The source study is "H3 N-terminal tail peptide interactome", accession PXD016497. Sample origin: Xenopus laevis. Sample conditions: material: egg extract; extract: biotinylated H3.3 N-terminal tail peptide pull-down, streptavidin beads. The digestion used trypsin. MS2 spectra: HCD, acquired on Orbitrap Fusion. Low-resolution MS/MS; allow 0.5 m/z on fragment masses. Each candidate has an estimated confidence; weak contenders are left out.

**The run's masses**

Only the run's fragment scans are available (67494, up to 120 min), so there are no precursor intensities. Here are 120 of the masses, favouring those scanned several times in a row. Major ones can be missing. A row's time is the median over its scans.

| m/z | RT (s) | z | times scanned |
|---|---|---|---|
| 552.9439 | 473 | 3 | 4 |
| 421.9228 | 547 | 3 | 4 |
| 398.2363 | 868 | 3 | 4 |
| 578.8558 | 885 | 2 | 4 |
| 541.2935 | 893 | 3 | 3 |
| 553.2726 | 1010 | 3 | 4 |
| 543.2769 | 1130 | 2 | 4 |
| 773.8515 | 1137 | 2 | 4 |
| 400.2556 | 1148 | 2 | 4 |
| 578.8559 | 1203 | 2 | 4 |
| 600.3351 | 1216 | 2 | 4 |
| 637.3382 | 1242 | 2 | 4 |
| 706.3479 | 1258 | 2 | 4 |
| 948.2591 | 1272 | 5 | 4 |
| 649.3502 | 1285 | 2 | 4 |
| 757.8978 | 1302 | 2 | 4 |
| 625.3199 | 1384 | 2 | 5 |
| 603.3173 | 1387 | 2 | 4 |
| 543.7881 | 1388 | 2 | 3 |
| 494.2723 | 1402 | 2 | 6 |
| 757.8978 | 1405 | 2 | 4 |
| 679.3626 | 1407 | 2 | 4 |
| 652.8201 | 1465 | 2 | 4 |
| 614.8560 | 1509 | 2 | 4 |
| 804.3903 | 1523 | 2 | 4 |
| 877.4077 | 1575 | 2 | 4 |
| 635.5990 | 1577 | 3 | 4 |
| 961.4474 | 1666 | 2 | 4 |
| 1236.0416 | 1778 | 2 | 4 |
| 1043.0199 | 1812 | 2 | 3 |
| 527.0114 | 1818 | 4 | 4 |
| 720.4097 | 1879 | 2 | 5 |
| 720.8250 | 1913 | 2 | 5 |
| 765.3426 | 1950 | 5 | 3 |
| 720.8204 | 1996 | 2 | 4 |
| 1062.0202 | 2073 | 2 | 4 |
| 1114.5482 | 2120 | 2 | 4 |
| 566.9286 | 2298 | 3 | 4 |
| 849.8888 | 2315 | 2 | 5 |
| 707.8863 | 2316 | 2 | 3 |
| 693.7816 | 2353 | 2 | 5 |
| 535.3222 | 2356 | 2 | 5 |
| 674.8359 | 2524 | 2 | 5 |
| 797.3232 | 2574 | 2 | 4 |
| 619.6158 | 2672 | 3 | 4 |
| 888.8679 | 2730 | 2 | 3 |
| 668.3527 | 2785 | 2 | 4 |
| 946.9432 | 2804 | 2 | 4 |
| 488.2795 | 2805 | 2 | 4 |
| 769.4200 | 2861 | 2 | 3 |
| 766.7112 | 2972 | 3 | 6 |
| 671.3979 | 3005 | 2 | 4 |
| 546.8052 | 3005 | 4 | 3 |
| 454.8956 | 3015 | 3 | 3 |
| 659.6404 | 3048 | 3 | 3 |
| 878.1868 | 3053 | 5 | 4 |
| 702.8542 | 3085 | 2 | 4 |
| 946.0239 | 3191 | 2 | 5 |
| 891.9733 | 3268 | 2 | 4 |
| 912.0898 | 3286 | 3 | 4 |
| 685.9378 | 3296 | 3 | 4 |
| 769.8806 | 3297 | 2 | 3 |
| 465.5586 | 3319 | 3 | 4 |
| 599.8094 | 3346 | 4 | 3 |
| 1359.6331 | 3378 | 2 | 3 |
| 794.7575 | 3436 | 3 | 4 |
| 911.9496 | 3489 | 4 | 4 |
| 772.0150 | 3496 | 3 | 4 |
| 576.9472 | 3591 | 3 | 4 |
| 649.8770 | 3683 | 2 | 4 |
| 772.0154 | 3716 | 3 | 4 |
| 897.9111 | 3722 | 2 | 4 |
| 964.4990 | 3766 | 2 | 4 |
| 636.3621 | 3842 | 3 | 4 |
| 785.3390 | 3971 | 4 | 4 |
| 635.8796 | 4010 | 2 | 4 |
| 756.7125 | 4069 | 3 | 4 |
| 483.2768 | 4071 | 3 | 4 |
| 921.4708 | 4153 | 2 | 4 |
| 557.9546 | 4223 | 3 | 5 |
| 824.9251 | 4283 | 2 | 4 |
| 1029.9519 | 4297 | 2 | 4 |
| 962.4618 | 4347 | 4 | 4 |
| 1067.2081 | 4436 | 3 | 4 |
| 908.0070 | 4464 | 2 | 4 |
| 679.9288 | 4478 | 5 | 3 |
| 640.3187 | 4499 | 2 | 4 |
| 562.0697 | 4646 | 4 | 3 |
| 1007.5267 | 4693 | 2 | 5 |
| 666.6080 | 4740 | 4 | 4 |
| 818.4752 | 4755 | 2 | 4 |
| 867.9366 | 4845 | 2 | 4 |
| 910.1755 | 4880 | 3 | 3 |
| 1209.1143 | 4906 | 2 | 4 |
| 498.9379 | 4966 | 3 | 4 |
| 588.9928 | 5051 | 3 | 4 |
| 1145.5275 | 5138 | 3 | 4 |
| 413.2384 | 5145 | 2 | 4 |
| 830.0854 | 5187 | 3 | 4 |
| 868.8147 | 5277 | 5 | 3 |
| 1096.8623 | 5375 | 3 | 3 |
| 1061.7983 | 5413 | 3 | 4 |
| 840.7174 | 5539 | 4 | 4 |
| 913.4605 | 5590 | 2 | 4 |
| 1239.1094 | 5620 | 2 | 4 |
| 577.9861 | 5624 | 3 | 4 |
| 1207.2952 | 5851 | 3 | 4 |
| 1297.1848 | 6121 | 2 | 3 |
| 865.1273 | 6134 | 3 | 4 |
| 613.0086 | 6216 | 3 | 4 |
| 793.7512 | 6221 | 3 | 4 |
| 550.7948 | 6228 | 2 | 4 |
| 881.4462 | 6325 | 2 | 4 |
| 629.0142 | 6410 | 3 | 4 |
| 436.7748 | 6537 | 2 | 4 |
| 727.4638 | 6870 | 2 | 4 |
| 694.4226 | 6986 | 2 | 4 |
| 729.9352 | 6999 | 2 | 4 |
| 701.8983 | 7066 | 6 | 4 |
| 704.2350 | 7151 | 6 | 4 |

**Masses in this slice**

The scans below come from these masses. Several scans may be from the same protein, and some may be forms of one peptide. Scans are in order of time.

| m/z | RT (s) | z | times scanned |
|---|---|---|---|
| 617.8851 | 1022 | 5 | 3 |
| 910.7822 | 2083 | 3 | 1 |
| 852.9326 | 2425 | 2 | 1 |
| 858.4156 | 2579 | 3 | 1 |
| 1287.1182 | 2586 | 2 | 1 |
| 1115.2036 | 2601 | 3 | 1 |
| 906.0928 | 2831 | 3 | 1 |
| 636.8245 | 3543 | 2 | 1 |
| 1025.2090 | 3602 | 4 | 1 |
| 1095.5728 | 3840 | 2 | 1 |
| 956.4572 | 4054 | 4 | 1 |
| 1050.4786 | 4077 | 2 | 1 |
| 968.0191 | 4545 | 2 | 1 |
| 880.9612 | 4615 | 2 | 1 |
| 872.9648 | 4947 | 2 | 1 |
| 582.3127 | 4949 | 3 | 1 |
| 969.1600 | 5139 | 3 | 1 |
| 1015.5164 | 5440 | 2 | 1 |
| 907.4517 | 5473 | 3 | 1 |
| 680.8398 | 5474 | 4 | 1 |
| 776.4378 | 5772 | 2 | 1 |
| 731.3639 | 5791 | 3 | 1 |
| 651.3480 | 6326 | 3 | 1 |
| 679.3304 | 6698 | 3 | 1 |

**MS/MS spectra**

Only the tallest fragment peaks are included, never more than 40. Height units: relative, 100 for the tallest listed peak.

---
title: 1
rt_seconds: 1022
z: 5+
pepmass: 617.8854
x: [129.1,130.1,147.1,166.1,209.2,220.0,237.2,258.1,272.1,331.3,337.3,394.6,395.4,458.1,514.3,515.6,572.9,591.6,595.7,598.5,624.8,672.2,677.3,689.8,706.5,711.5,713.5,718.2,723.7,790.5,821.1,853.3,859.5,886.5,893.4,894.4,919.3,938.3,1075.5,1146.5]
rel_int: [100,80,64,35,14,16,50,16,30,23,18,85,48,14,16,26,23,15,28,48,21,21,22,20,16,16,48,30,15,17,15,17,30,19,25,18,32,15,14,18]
Peaks accounted for: none made
Sequence: no peptide assigned

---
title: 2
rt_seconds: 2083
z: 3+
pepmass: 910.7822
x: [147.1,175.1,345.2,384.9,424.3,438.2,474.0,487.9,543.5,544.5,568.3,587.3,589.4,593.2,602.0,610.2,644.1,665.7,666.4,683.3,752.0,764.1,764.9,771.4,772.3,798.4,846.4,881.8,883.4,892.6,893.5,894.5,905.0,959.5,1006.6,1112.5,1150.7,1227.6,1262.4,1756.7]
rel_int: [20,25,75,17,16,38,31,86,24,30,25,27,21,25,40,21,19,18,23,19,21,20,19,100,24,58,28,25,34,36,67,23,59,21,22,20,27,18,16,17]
Peaks accounted for:
y1 175.1
y9 1112.5
y10 1227.6
y13++ 764.1
b7++ 438.2
b8++ 487.9
b9++ 544.5
b10++ 602.0
b11++ 665.7
b13++ 752.0
Sequence: RVKPQEHVIDQGDDGDNFYVIER with an M+1 precursor
Confidence in the match: probable
Next best: n/a

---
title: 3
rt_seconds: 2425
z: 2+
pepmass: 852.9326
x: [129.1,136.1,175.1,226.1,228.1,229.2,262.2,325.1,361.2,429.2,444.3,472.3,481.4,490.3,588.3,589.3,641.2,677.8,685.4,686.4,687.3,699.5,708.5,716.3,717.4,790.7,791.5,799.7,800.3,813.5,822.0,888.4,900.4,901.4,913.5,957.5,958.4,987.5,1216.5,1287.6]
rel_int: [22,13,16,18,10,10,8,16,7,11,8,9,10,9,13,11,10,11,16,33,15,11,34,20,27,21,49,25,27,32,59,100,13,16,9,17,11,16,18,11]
Peaks accounted for: none made
Sequence: none found

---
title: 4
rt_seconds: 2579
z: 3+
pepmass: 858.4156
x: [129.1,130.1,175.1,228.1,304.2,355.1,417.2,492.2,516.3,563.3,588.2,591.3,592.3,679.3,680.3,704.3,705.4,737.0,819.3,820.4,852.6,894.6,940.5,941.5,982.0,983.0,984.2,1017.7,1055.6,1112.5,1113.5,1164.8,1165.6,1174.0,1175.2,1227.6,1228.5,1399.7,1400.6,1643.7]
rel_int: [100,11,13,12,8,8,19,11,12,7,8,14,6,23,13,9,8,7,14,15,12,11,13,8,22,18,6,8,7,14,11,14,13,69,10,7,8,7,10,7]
Peaks accounted for:
y1 175.1
y2 304.2
y3 417.2
y4 516.3
y5 679.3
y7 940.5
y8 1055.6
y9 1112.5
y10 1227.6
y12 1399.7
y20++ 1174.0
b2 228.1
b10++ 588.2
y21-H2O++ 1228.5
prec-H2O+++ 852.6
y7 isotope 941.5
y9 isotope 1113.5
Sequence: VKPQEHVIDQGDDGDNFYVIER
Confidence in the match: secure
Next best: n/a

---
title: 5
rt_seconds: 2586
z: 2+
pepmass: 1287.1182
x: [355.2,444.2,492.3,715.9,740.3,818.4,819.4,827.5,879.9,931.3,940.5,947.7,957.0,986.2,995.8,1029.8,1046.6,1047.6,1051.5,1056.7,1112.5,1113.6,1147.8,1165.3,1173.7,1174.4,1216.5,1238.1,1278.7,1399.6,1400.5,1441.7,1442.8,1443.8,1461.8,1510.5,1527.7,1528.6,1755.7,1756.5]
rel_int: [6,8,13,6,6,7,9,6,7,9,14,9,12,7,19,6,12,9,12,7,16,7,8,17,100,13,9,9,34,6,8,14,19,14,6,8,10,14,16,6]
Same neutral mass as scan 4, at another charge and at about the same time. Recurring here: that scan's y7, y9, y12 and y20++.
Peaks accounted for:
y7 940.5
y9 1112.5
y12 1399.6
y13 1527.7
y15 1755.7
y20++ 1173.7
b7 818.4
b8 931.3
b9 1046.6
b10 1174.4
b13 1461.8
y13-NH3 1510.5
b9 isotope 1047.6
y9 isotope 1113.6
Sequence: VKPQEHVIDQGDDGDNFYVIER
Confidence in the match: probable
Next best: n/a

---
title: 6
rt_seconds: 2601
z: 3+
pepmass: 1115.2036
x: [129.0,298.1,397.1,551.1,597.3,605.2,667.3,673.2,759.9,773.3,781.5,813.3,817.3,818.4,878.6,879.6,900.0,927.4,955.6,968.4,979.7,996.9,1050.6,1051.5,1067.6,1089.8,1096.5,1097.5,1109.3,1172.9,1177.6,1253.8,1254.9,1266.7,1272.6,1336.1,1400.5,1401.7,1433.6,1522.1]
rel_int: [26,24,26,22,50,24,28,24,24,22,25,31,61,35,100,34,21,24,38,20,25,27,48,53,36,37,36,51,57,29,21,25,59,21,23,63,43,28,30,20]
Peaks accounted for:
y10 955.6
y13 1272.6
y22++ 1172.9
y23++ 1254.9
y24++ 1336.1
y27++ 1522.1
b6 673.2
b9++ 551.1
y1-H2O 129.0
y18-H2O++ or y18-NH3++ 927.4
b24++ or y25++ 1400.5
prec-H2O+++ 1109.3
Sequence: SDVNKEYYTQNMEREIAN(deam)SDGTRPVGALGK
Confidence in the match: uncertain
Next best: SDVNKEYYTQ(deam)NMEREIANSDGTRPVGALGK (outside chance); SDVNKEYYTQN(deam)MEREIANSDGTRPVGALGK (outside chance)

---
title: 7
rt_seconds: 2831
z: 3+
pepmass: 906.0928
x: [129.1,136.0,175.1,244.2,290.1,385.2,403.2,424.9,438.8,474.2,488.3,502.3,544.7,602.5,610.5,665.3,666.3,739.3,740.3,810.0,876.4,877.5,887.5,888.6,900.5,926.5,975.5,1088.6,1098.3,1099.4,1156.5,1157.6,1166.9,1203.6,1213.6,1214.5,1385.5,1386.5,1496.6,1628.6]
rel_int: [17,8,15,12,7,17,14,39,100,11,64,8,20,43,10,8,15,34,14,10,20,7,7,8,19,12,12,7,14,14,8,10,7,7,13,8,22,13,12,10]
Peaks accounted for:
y1 175.1
y2 290.1
y3 403.2
y4 502.3
y5 665.3
y7 926.5
y10 1213.6
y12 1385.5
y14 1628.6
y20++ 1166.9
b3 385.2
b5 610.5
b6 739.3
b7 876.4
b7++ 438.8
b8 975.5
b8++ 488.3
b9 1088.6
b9++ 544.7
b10 1203.6
b10++ 602.5
b11++ 666.3
y13-NH3 1496.6
a1 129.1
b14++ or b21+++ 810.0
b20++ or y20-H2O++ 1157.6
prec-H2O+++ 900.5
immonium Y 136.0
b6 isotope 740.3
b7 isotope 877.5
y10 isotope 1214.5
y12 isotope 1386.5
Sequence: RVEPQEHVIDQGDDGDNFYVIDR
Confidence in the match: secure
Next best: n/a

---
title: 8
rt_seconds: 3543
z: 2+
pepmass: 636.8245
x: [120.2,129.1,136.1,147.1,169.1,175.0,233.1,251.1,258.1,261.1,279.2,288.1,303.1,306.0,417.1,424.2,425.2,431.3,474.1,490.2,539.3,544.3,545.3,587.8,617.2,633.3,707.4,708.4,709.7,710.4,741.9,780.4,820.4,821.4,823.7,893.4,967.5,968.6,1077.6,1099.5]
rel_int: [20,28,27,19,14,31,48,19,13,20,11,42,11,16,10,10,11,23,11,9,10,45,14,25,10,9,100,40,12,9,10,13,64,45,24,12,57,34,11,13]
Peaks accounted for:
y2 303.1
y3 431.3
y4 544.3
y5 707.4
y6 820.4
y7 967.5
b3 306.0
b3-H2O 288.1
a2 147.1
a4 425.2
y1 or b2 175.0
immonium F 120.2
immonium Y 136.1
y4 isotope 545.3
y5 isotope 708.4
y7 isotope 968.6
Sequence: SSMFLYLQQR
Confidence in the match: secure
Next best: n/a

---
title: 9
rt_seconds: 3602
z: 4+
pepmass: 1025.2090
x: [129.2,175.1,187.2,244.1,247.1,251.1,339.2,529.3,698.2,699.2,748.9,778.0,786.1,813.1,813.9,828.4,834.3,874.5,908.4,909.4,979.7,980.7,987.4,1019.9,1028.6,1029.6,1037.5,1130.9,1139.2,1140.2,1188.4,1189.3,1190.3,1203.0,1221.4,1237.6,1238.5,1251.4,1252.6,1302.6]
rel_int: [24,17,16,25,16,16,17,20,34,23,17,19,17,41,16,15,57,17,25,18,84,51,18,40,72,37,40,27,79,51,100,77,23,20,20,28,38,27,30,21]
Peaks accounted for:
y1 175.1
y4 529.3
y17++ 1028.6
y20++ 1188.4
y21++ 1237.6
b7 698.2
b9 908.4
b12 1252.6
b15++ 813.1
y20-H3PO4++ 1139.2
a2 187.2
a3 244.1
y7-H3PO4 or y15-H3PO4++ 874.5
y17-H3PO4++ or y16++ 979.7
b9 isotope 909.4
Sequence: TIGHSSDPLQSEDQEVGFDPLQSDTGKQEEFS(ph)PEKR
Confidence in the match: uncertain
Next best: TIGHSSDPLQSEDQEVGFDPLQS(ph)DTGKQEEFSPEKR (outside chance); TIGHSSDPLQSEDQEVGFDPLQSDT(ph)GKQEEFSPEKR (outside chance)

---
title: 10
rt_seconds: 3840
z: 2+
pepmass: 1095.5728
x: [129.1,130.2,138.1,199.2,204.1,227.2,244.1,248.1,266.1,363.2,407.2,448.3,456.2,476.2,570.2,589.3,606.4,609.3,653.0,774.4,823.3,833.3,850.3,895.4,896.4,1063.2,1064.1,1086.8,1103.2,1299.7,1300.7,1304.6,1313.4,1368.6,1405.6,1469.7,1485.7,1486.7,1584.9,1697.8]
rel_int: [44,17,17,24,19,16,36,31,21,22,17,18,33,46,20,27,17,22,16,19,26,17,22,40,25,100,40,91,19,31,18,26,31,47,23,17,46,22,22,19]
Peaks accounted for:
y4 456.2
y5 570.2
y12 1299.7
y14 1485.7
y15 1584.9
y16 1697.8
b2 266.1
b5 606.4
y1-H2O 129.1
b2-H2O 248.1
b3-NH3 363.2
b4-NH3 476.2
b5-NH3 589.3
b7-H2O 774.4
b12-NH3 1304.6
prec-H2O++ 1086.8
y12 isotope 1300.7
y14 isotope 1486.7
Sequence: QHNILVSVGEDEEGINPLVK
Confidence in the match: probable
Next best: n/a

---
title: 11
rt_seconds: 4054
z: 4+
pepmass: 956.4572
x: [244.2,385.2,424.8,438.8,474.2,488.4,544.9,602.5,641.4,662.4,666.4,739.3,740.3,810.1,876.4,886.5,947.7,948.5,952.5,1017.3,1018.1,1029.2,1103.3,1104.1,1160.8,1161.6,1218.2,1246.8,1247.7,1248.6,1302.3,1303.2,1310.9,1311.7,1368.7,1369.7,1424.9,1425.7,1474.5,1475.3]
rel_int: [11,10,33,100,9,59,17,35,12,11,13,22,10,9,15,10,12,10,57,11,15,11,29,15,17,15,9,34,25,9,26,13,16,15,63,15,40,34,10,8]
Against scan 7, the neutral mass is about 1106.54 Da heavier. The peaks in common include scan 7's b3, b6, b7, b7++, b8++, b9++, b10++ and b11++.
Peaks accounted for:
y5 662.4
y10++ 641.4
y14++ 886.5
y16++ 1017.3
y18++ 1103.3
y19++ 1160.8
y20++ 1218.2
y21++ 1246.8
y22++ 1310.9
y24++ 1424.9
y25++ 1474.5
y26+++ 1029.2
b3 385.2
b6 739.3
b7 876.4
b7++ 438.8
b8++ 488.4
b9++ 544.9
b10++ 602.5
b11++ 666.4
b14++ or b21+++ 810.1
b6 isotope 740.3
Sequence: RVEPQEHVIDQGDDGDNFYVIDRGQYDIFVQR
Confidence in the match: probable
Next best: n/a

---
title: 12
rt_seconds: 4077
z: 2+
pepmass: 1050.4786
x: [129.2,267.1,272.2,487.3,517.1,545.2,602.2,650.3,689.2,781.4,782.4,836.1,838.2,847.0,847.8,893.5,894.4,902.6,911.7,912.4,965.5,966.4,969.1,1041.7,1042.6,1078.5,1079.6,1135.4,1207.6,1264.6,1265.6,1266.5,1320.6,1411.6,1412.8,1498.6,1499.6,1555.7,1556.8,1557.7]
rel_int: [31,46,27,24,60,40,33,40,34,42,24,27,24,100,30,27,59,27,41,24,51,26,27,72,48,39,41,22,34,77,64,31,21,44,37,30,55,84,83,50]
Peaks accounted for:
y2 272.2
y4 487.3
y5 650.3
y6 781.4
y7 894.4
y8 965.5
y9 1078.5
y10 1207.6
y11 1264.6
y12 1411.6
y13 1498.6
y14 1555.7
y15++ 847.0
y16++ 911.7
y17++ 969.1
b4 545.2
b5 602.2
b6 689.2
b7 836.1
b8 893.5
b10 1135.4
y15-H2O++ 838.2
y16-H2O++ 902.6
prec-H2O++ 1041.7
y6 isotope 782.4
y8 isotope 966.4
y11 isotope 1265.6
y12 isotope 1412.8
y14 isotope 1556.8
Sequence: YDEHGSFGELALMYNTPR
Confidence in the match: secure
Next best: n/a

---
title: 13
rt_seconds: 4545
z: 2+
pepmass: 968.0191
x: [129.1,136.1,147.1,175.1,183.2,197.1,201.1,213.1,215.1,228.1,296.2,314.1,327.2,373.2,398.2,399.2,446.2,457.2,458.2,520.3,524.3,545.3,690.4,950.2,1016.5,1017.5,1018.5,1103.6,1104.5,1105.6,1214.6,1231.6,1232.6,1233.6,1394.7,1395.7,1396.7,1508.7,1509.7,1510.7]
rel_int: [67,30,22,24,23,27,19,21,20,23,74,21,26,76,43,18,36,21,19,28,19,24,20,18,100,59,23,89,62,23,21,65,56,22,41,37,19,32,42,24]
Peaks accounted for:
y1 175.1
y3 373.2
y4 520.3
y6 690.4
y9 1016.5
y10 1103.6
y11 1231.6
y12 1394.7
y13 1508.7
b2 215.1
b3 314.1
y11-NH3 1214.6
b2-H2O 197.1
b3-H2O 296.2
b5-NH3 524.3
immonium Y 136.1
y9 isotope 1017.5
y10 isotope 1104.5
y11 isotope 1232.6
y12 isotope 1395.7
Sequence: ITVLNYQSPQTGLFPTR
Confidence in the match: secure
Next best: n/a

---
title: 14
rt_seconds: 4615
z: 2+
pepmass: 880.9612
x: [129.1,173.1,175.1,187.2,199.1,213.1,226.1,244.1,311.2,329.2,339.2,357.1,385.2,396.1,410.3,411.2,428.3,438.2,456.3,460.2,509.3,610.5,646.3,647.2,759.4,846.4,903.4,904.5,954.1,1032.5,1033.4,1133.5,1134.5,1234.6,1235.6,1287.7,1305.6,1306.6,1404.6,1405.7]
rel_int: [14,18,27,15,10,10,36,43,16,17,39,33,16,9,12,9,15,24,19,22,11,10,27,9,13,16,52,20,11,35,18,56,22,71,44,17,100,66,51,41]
Peaks accounted for:
y1 175.1
y4 460.2
y5 646.3
y6 759.4
y7 846.4
y8 903.4
y9 1032.5
y10 1133.5
y11 1234.6
y12 1305.6
y13 1404.6
b3 244.1
b4 357.1
b5 456.3
y3-H2O 385.2
y12-H2O 1287.7
b3-H2O 226.1
b4-H2O 339.2
b5-H2O 438.2
b6-H2O 509.3
b7-H2O 610.5
a4 329.2
a5 428.3
y5 isotope 647.2
y8 isotope 904.5
y9 isotope 1033.4
y10 isotope 1134.5
y11 isotope 1235.6
y12 isotope 1306.6
y13 isotope 1405.7
Sequence: AATIVATTEGSLWGLDR
Confidence in the match: secure
Next best: n/a

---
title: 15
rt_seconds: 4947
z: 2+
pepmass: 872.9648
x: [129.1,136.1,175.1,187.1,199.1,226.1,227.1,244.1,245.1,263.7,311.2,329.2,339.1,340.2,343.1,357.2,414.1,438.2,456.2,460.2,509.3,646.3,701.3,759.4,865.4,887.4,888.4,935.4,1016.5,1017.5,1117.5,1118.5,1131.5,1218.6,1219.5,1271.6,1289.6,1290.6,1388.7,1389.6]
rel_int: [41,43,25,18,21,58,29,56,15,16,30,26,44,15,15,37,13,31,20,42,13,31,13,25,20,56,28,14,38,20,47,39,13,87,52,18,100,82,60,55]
Peaks accounted for:
y1 175.1
y4 460.2
y5 646.3
y6 759.4
y8 887.4
y9 1016.5
y10 1117.5
y11 1218.6
y12 1289.6
y13 1388.7
b3 244.1
b4 357.2
b5 456.2
y12-H2O 1271.6
b3-H2O 226.1
b4-H2O 339.1
b5-H2O 438.2
b6-H2O 509.3
a4 329.2
y8 isotope 888.4
y9 isotope 1017.5
y10 isotope 1118.5
y11 isotope 1219.5
y12 isotope 1290.6
y13 isotope 1389.6
Sequence: AATIVATTEGALWGLDR
Confidence in the match: secure
Next best: n/a

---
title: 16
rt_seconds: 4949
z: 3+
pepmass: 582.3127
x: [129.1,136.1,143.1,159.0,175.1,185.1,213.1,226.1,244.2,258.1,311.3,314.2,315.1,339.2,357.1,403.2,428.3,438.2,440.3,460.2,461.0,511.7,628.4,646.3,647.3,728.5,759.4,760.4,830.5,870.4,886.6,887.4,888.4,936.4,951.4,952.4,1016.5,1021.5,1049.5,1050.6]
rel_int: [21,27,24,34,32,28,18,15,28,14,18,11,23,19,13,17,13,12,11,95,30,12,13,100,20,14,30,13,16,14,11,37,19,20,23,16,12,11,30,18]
The same neutral mass as scan 15, at another charge and at about the same time. The peaks in common include that scan's b3, b4, y1, y4, y5, y6, y8 and y9.
Peaks accounted for:
y1 175.1
y3 403.2
y4 460.2
y5 646.3
y6 759.4
y7 830.5
y8 887.4
y9 1016.5
b2 143.1
b3 244.2
b4 357.1
b7 628.4
b15++ 728.5
y8-NH3 870.4
b3-H2O 226.1
b4-H2O 339.2
b5-H2O 438.2
a5 428.3
immonium W 159.0
y4 isotope 461.0
y5 isotope 647.3
y6 isotope 760.4
y8 isotope 888.4
Sequence: AATIVATTEGALWGLDR
Confidence in the match: secure
Next best: n/a

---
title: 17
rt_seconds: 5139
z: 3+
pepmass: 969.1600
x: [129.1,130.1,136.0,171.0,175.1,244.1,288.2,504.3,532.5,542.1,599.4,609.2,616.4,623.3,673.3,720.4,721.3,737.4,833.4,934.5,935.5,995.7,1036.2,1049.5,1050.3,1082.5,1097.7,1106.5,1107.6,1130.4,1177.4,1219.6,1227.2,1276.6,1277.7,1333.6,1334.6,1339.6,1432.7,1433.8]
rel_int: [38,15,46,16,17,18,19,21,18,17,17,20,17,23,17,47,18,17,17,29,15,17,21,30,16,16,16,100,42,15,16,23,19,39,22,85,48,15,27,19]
Peaks accounted for:
y1 175.1
y2 288.2
y4 504.3
y6 720.4
y7 833.4
y8 934.5
y9 1049.5
y10 1106.5
y11 1219.6
y12 1276.6
y13 1333.6
y14 1432.7
y22++ 1177.4
y25++ 1339.6
b11++ 599.4
b13++ 737.4
immonium Y 136.0
y6 isotope 721.3
y8 isotope 935.5
y9 isotope 1050.3
y10 isotope 1107.6
y12 isotope 1277.7
y13 isotope 1334.6
y14 isotope 1433.8
Sequence: LDPPEDKSITTLYVGGLGDTISESELR
Confidence in the match: secure
Next best: n/a

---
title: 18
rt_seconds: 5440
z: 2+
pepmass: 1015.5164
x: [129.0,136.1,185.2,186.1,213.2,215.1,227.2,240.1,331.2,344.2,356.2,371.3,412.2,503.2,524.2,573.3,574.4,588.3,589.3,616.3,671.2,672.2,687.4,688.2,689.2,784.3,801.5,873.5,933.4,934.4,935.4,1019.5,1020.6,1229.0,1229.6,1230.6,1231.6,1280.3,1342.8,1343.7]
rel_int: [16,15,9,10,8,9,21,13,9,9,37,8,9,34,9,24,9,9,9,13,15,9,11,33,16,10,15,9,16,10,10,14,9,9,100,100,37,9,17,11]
Peaks accounted for:
y5 573.3
y6 687.4
y9 1019.5
y11 1229.6
y12 1342.8
b2 186.1
b4 412.2
b6 688.2
b12 1343.7
y1-H2O 129.0
y3-H2O 371.3
b5-NH3 524.2
b6-NH3 671.2
b7-NH3 784.3
y7 or b7 801.5
y5 isotope 574.4
b6-NH3 isotope 672.2
b6 isotope 689.2
y9 isotope 1020.6
Sequence: ANPEEFIPIFANNPSELK
Confidence in the match: probable
Next best: n/a

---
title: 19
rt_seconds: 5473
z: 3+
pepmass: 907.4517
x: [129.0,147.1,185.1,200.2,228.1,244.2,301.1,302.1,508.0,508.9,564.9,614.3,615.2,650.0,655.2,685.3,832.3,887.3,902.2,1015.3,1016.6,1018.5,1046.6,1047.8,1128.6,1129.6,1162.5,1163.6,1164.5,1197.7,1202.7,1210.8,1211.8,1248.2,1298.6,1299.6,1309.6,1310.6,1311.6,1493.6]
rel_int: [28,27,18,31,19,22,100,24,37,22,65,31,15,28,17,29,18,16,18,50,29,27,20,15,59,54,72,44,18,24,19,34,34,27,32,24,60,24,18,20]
Peaks accounted for:
y1 147.1
y3 301.1
y6 685.3
y9 1018.5
y11 1162.5
y12 1309.6
y14 1493.6
y19++ 1046.6
b2 228.1
b7 887.3
b8 1015.3
b8++ 508.0
b9++ 564.9
b10++ 614.3
b11 1298.6
b11++ 650.0
b21++ 1210.8
y1-H2O 129.0
a2 200.2
y12++ or y18+++ 655.2
y11 isotope 1163.6
b11 isotope 1299.6
y12 isotope 1310.6
Sequence: NITHYEEQLVALFGSSMDLRDPGK
Confidence in the match: secure
Next best: n/a

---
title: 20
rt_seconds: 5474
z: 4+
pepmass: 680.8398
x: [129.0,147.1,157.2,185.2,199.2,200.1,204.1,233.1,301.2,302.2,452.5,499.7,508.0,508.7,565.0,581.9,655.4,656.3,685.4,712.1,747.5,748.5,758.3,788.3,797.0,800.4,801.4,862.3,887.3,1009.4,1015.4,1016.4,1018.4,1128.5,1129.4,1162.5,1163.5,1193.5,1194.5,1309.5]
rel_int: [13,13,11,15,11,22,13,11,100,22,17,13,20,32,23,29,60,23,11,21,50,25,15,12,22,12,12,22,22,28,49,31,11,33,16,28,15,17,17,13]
Same neutral mass as scan 19, in a different charge state and at about the same time. Recurring here: that scan's b7, b8, b9++, y1, y3, y6, y11 and y12.
Peaks accounted for:
y1 147.1
y2 204.1
y3 301.2
y6 685.4
y7 800.4
y11 1162.5
y11++ 581.9
y12 1309.5
y12++ 655.4
y13++ 712.1
y14++ 747.5
y15++ 797.0
b6 758.3
b7 887.3
b8 1015.4
b8++ 508.7
b9 1128.5
b9++ 565.0
y1-H2O 129.0
b18-H2O++ 1009.4
a2 200.1
y9 or b18++ 1018.4
b8 isotope 1016.4
b9 isotope 1129.4
y11 isotope 1163.5
Sequence: NITHYEEQLVALFGSSMDLRDPGK
Confidence in the match: secure
Next best: n/a

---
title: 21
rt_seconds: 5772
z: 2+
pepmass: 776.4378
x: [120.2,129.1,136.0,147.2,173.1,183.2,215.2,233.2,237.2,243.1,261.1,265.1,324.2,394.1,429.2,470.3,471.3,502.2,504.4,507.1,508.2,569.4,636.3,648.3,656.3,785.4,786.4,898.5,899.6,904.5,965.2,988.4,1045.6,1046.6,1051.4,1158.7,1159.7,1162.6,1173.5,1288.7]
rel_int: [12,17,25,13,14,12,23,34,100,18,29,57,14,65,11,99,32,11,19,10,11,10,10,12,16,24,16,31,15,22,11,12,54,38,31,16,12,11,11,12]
Peaks accounted for:
y1 147.2
y4 470.3
y5 569.4
y6 656.3
y7 785.4
y8 898.5
y9 1045.6
y10 1158.7
b2 265.1
b3 394.1
b4 507.1
y1-H2O 129.1
y2-NH3 243.1
b5-H2O 636.3
a2 237.2
immonium F 120.2
immonium Y 136.0
y4 isotope 471.3
y7 isotope 786.4
y8 isotope 899.6
y9 isotope 1046.6
y10 isotope 1159.7
Sequence: TYEIFIESVPILK
Confidence in the match: secure
Next best: n/a

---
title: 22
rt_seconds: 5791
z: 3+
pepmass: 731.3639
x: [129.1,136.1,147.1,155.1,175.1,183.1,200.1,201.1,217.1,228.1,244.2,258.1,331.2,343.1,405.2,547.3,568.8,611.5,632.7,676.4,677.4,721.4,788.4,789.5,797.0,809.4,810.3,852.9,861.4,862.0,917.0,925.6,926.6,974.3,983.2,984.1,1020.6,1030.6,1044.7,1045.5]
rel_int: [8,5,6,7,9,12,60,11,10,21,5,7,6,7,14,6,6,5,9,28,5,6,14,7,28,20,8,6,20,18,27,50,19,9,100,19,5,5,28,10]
Peaks accounted for:
y1 175.1
y2 331.2
y6 809.4
y6++ 405.2
y10++ 632.7
y11++ 676.4
y13++ 797.0
y14++ 861.4
y15++ 925.6
y16++ 983.2
b2 228.1
b3 343.1
y5-NH3 721.4
y8-NH3 1020.6
y17-H2O++ 1030.6
a2 200.1
y6 isotope 810.3
Sequence: NLDQEQLSQVLDAMFERR
Confidence in the match: secure
Next best: n/a

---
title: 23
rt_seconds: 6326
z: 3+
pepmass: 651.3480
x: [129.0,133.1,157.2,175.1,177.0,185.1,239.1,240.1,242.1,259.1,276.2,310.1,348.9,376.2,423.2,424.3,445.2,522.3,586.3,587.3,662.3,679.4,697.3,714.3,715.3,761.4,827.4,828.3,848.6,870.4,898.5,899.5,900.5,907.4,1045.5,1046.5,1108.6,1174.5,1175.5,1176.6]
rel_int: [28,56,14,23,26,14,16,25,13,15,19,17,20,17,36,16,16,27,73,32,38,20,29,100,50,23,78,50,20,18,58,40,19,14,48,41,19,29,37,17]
Peaks accounted for:
y1 175.1
y2 276.2
y3 423.2
y4 586.3
y5 714.3
y6 827.4
y7 898.5
y8 1045.5
y9 1174.5
y14++ 848.6
b2++ 129.0
b6 679.4
b8 907.4
y2-NH3 259.1
y5-NH3 697.3
b2-H2O 239.1
b2-NH3 240.1
b6-NH3 662.3
b7-NH3 761.4
b8-H2O++ 445.2
b10-NH3 1108.6
y4 isotope 587.3
y5 isotope 715.3
y6 isotope 828.3
y7 isotope 899.5
Sequence: QKPPDLVEFAIQYFTR
Confidence in the match: secure
Next best: n/a

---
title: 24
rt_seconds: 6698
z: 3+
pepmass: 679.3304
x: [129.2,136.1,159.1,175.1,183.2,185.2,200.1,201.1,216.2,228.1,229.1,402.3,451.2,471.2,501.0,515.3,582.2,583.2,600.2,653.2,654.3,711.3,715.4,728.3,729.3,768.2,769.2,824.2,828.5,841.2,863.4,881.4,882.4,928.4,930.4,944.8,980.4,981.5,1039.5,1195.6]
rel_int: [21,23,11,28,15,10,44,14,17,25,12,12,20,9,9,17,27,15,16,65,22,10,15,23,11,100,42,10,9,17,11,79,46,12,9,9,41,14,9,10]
Against scan 22, the neutral mass is about 156.10 Da lighter. Recurring here: scan 22's b2 and y1. Shifted by that mass: that scan's y6 to 653.2 (y5 here).
Peaks accounted for:
y1 175.1
y3 451.2
y4 582.2
y5 653.2
y6 768.2
y7 881.4
y8 980.4
y10 1195.6
b2 228.1
b4 471.2
b5 600.2
b6 728.3
b7 841.2
b8 928.4
y7-H2O 863.4
b6-NH3 711.3
b9-NH3 1039.5
a2 200.1
y5 isotope 654.3
b6 isotope 729.3
y6 isotope 769.2
y7 isotope 882.4
y8 isotope 981.5
Sequence: NLDQEQLSQVLDAMFER
Confidence in the match: secure
Next best: n/a

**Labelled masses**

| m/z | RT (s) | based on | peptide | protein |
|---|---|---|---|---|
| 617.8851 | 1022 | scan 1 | no label | - |
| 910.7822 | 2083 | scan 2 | RVKPQEHVIDQGDDGDNFYVIER with an M+1 precursor | a variant or close relative of cAMP-dependent protein kinase type II-alpha regulatory subunit (A0A974D396) |
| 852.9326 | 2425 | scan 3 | no label | - |
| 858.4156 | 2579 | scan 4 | VKPQEHVIDQGDDGDNFYVIER | a variant or close relative of cAMP-dependent protein kinase type II-alpha regulatory subunit (A0A974D396) |
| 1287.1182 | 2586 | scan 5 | VKPQEHVIDQGDDGDNFYVIER | a variant or close relative of cAMP-dependent protein kinase type II-alpha regulatory subunit (A0A974D396) |
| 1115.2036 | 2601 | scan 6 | SDVNKEYYTQNMEREIAN(deam)SDGTRPVGALGK (uncertain) | rbm22, if the peptide is right |
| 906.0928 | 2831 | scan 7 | RVEPQEHVIDQGDDGDNFYVIDR | cAMP-dependent protein kinase type II-alpha regulatory subunit (A0A974D396) |
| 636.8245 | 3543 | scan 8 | SSMFLYLQQR | aar2.L |
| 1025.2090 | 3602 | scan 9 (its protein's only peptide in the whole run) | TIGHSSDPLQSEDQEVGFDPLQSDTGKQEEFS(ph)PEKR (uncertain) | tbc1d5.L, if the peptide is right (rests on one peptide) |
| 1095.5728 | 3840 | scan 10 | QHNILVSVGEDEEGINPLVK | vps11.S |
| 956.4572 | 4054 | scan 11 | RVEPQEHVIDQGDDGDNFYVIDRGQYDIFVQR | cAMP-dependent protein kinase type II-alpha regulatory subunit (A0A974D396) |
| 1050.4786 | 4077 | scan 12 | YDEHGSFGELALMYNTPR | cAMP-dependent protein kinase type II-alpha regulatory subunit (A0A974D396) |
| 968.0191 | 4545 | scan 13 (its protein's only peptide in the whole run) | ITVLNYQSPQTGLFPTR | phkb.S (rests on one peptide) |
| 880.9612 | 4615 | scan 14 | AATIVATTEGSLWGLDR | a variant or close relative of cAMP-dependent protein kinase type II-alpha regulatory subunit (A0A974D396) |
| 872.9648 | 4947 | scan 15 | AATIVATTEGALWGLDR | cAMP-dependent protein kinase type II-alpha regulatory subunit (A0A974D396) |
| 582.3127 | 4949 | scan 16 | AATIVATTEGALWGLDR | cAMP-dependent protein kinase type II-alpha regulatory subunit (A0A974D396) |
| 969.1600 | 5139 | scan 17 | LDPPEDKSITTLYVGGLGDTISESELR | rbm22 |
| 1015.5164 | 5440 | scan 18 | ANPEEFIPIFANNPSELK | vps11.S |
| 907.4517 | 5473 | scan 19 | NITHYEEQLVALFGSSMDLRDPGK | cAMP-dependent protein kinase type II-alpha regulatory subunit (A0A974D396) |
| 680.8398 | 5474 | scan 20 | NITHYEEQLVALFGSSMDLRDPGK | cAMP-dependent protein kinase type II-alpha regulatory subunit (A0A974D396) |
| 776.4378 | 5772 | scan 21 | TYEIFIESVPILK | cAMP-dependent protein kinase type II-alpha regulatory subunit (A0A974D396) |
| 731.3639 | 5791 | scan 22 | NLDQEQLSQVLDAMFERR | cAMP-dependent protein kinase type II-alpha regulatory subunit (A0A974D396) |
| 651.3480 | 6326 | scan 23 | QKPPDLVEFAIQYFTR | cAMP-dependent protein kinase type II-alpha regulatory subunit (A0A974D396) |
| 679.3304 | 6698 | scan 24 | NLDQEQLSQVLDAMFER | cAMP-dependent protein kinase type II-alpha regulatory subunit (A0A974D396) |

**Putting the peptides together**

- Scans 2, 4, 5, 7, 11, 12, 14, 15, 16, 19, 20, 21, 22, 23 and 24: 12 peptides of cAMP-dependent protein kinase type II-alpha regulatory subunit (XELAEV_18025923mg, A0A974D396) or of its close relatives.
- Scans 10 and 18: 2 peptides of Vacuolar protein sorting-associated protein 11 homolog (vps11.S, A0AA97PZ95). These scans cover residues 80-99 and 561-578 of its 914 residues.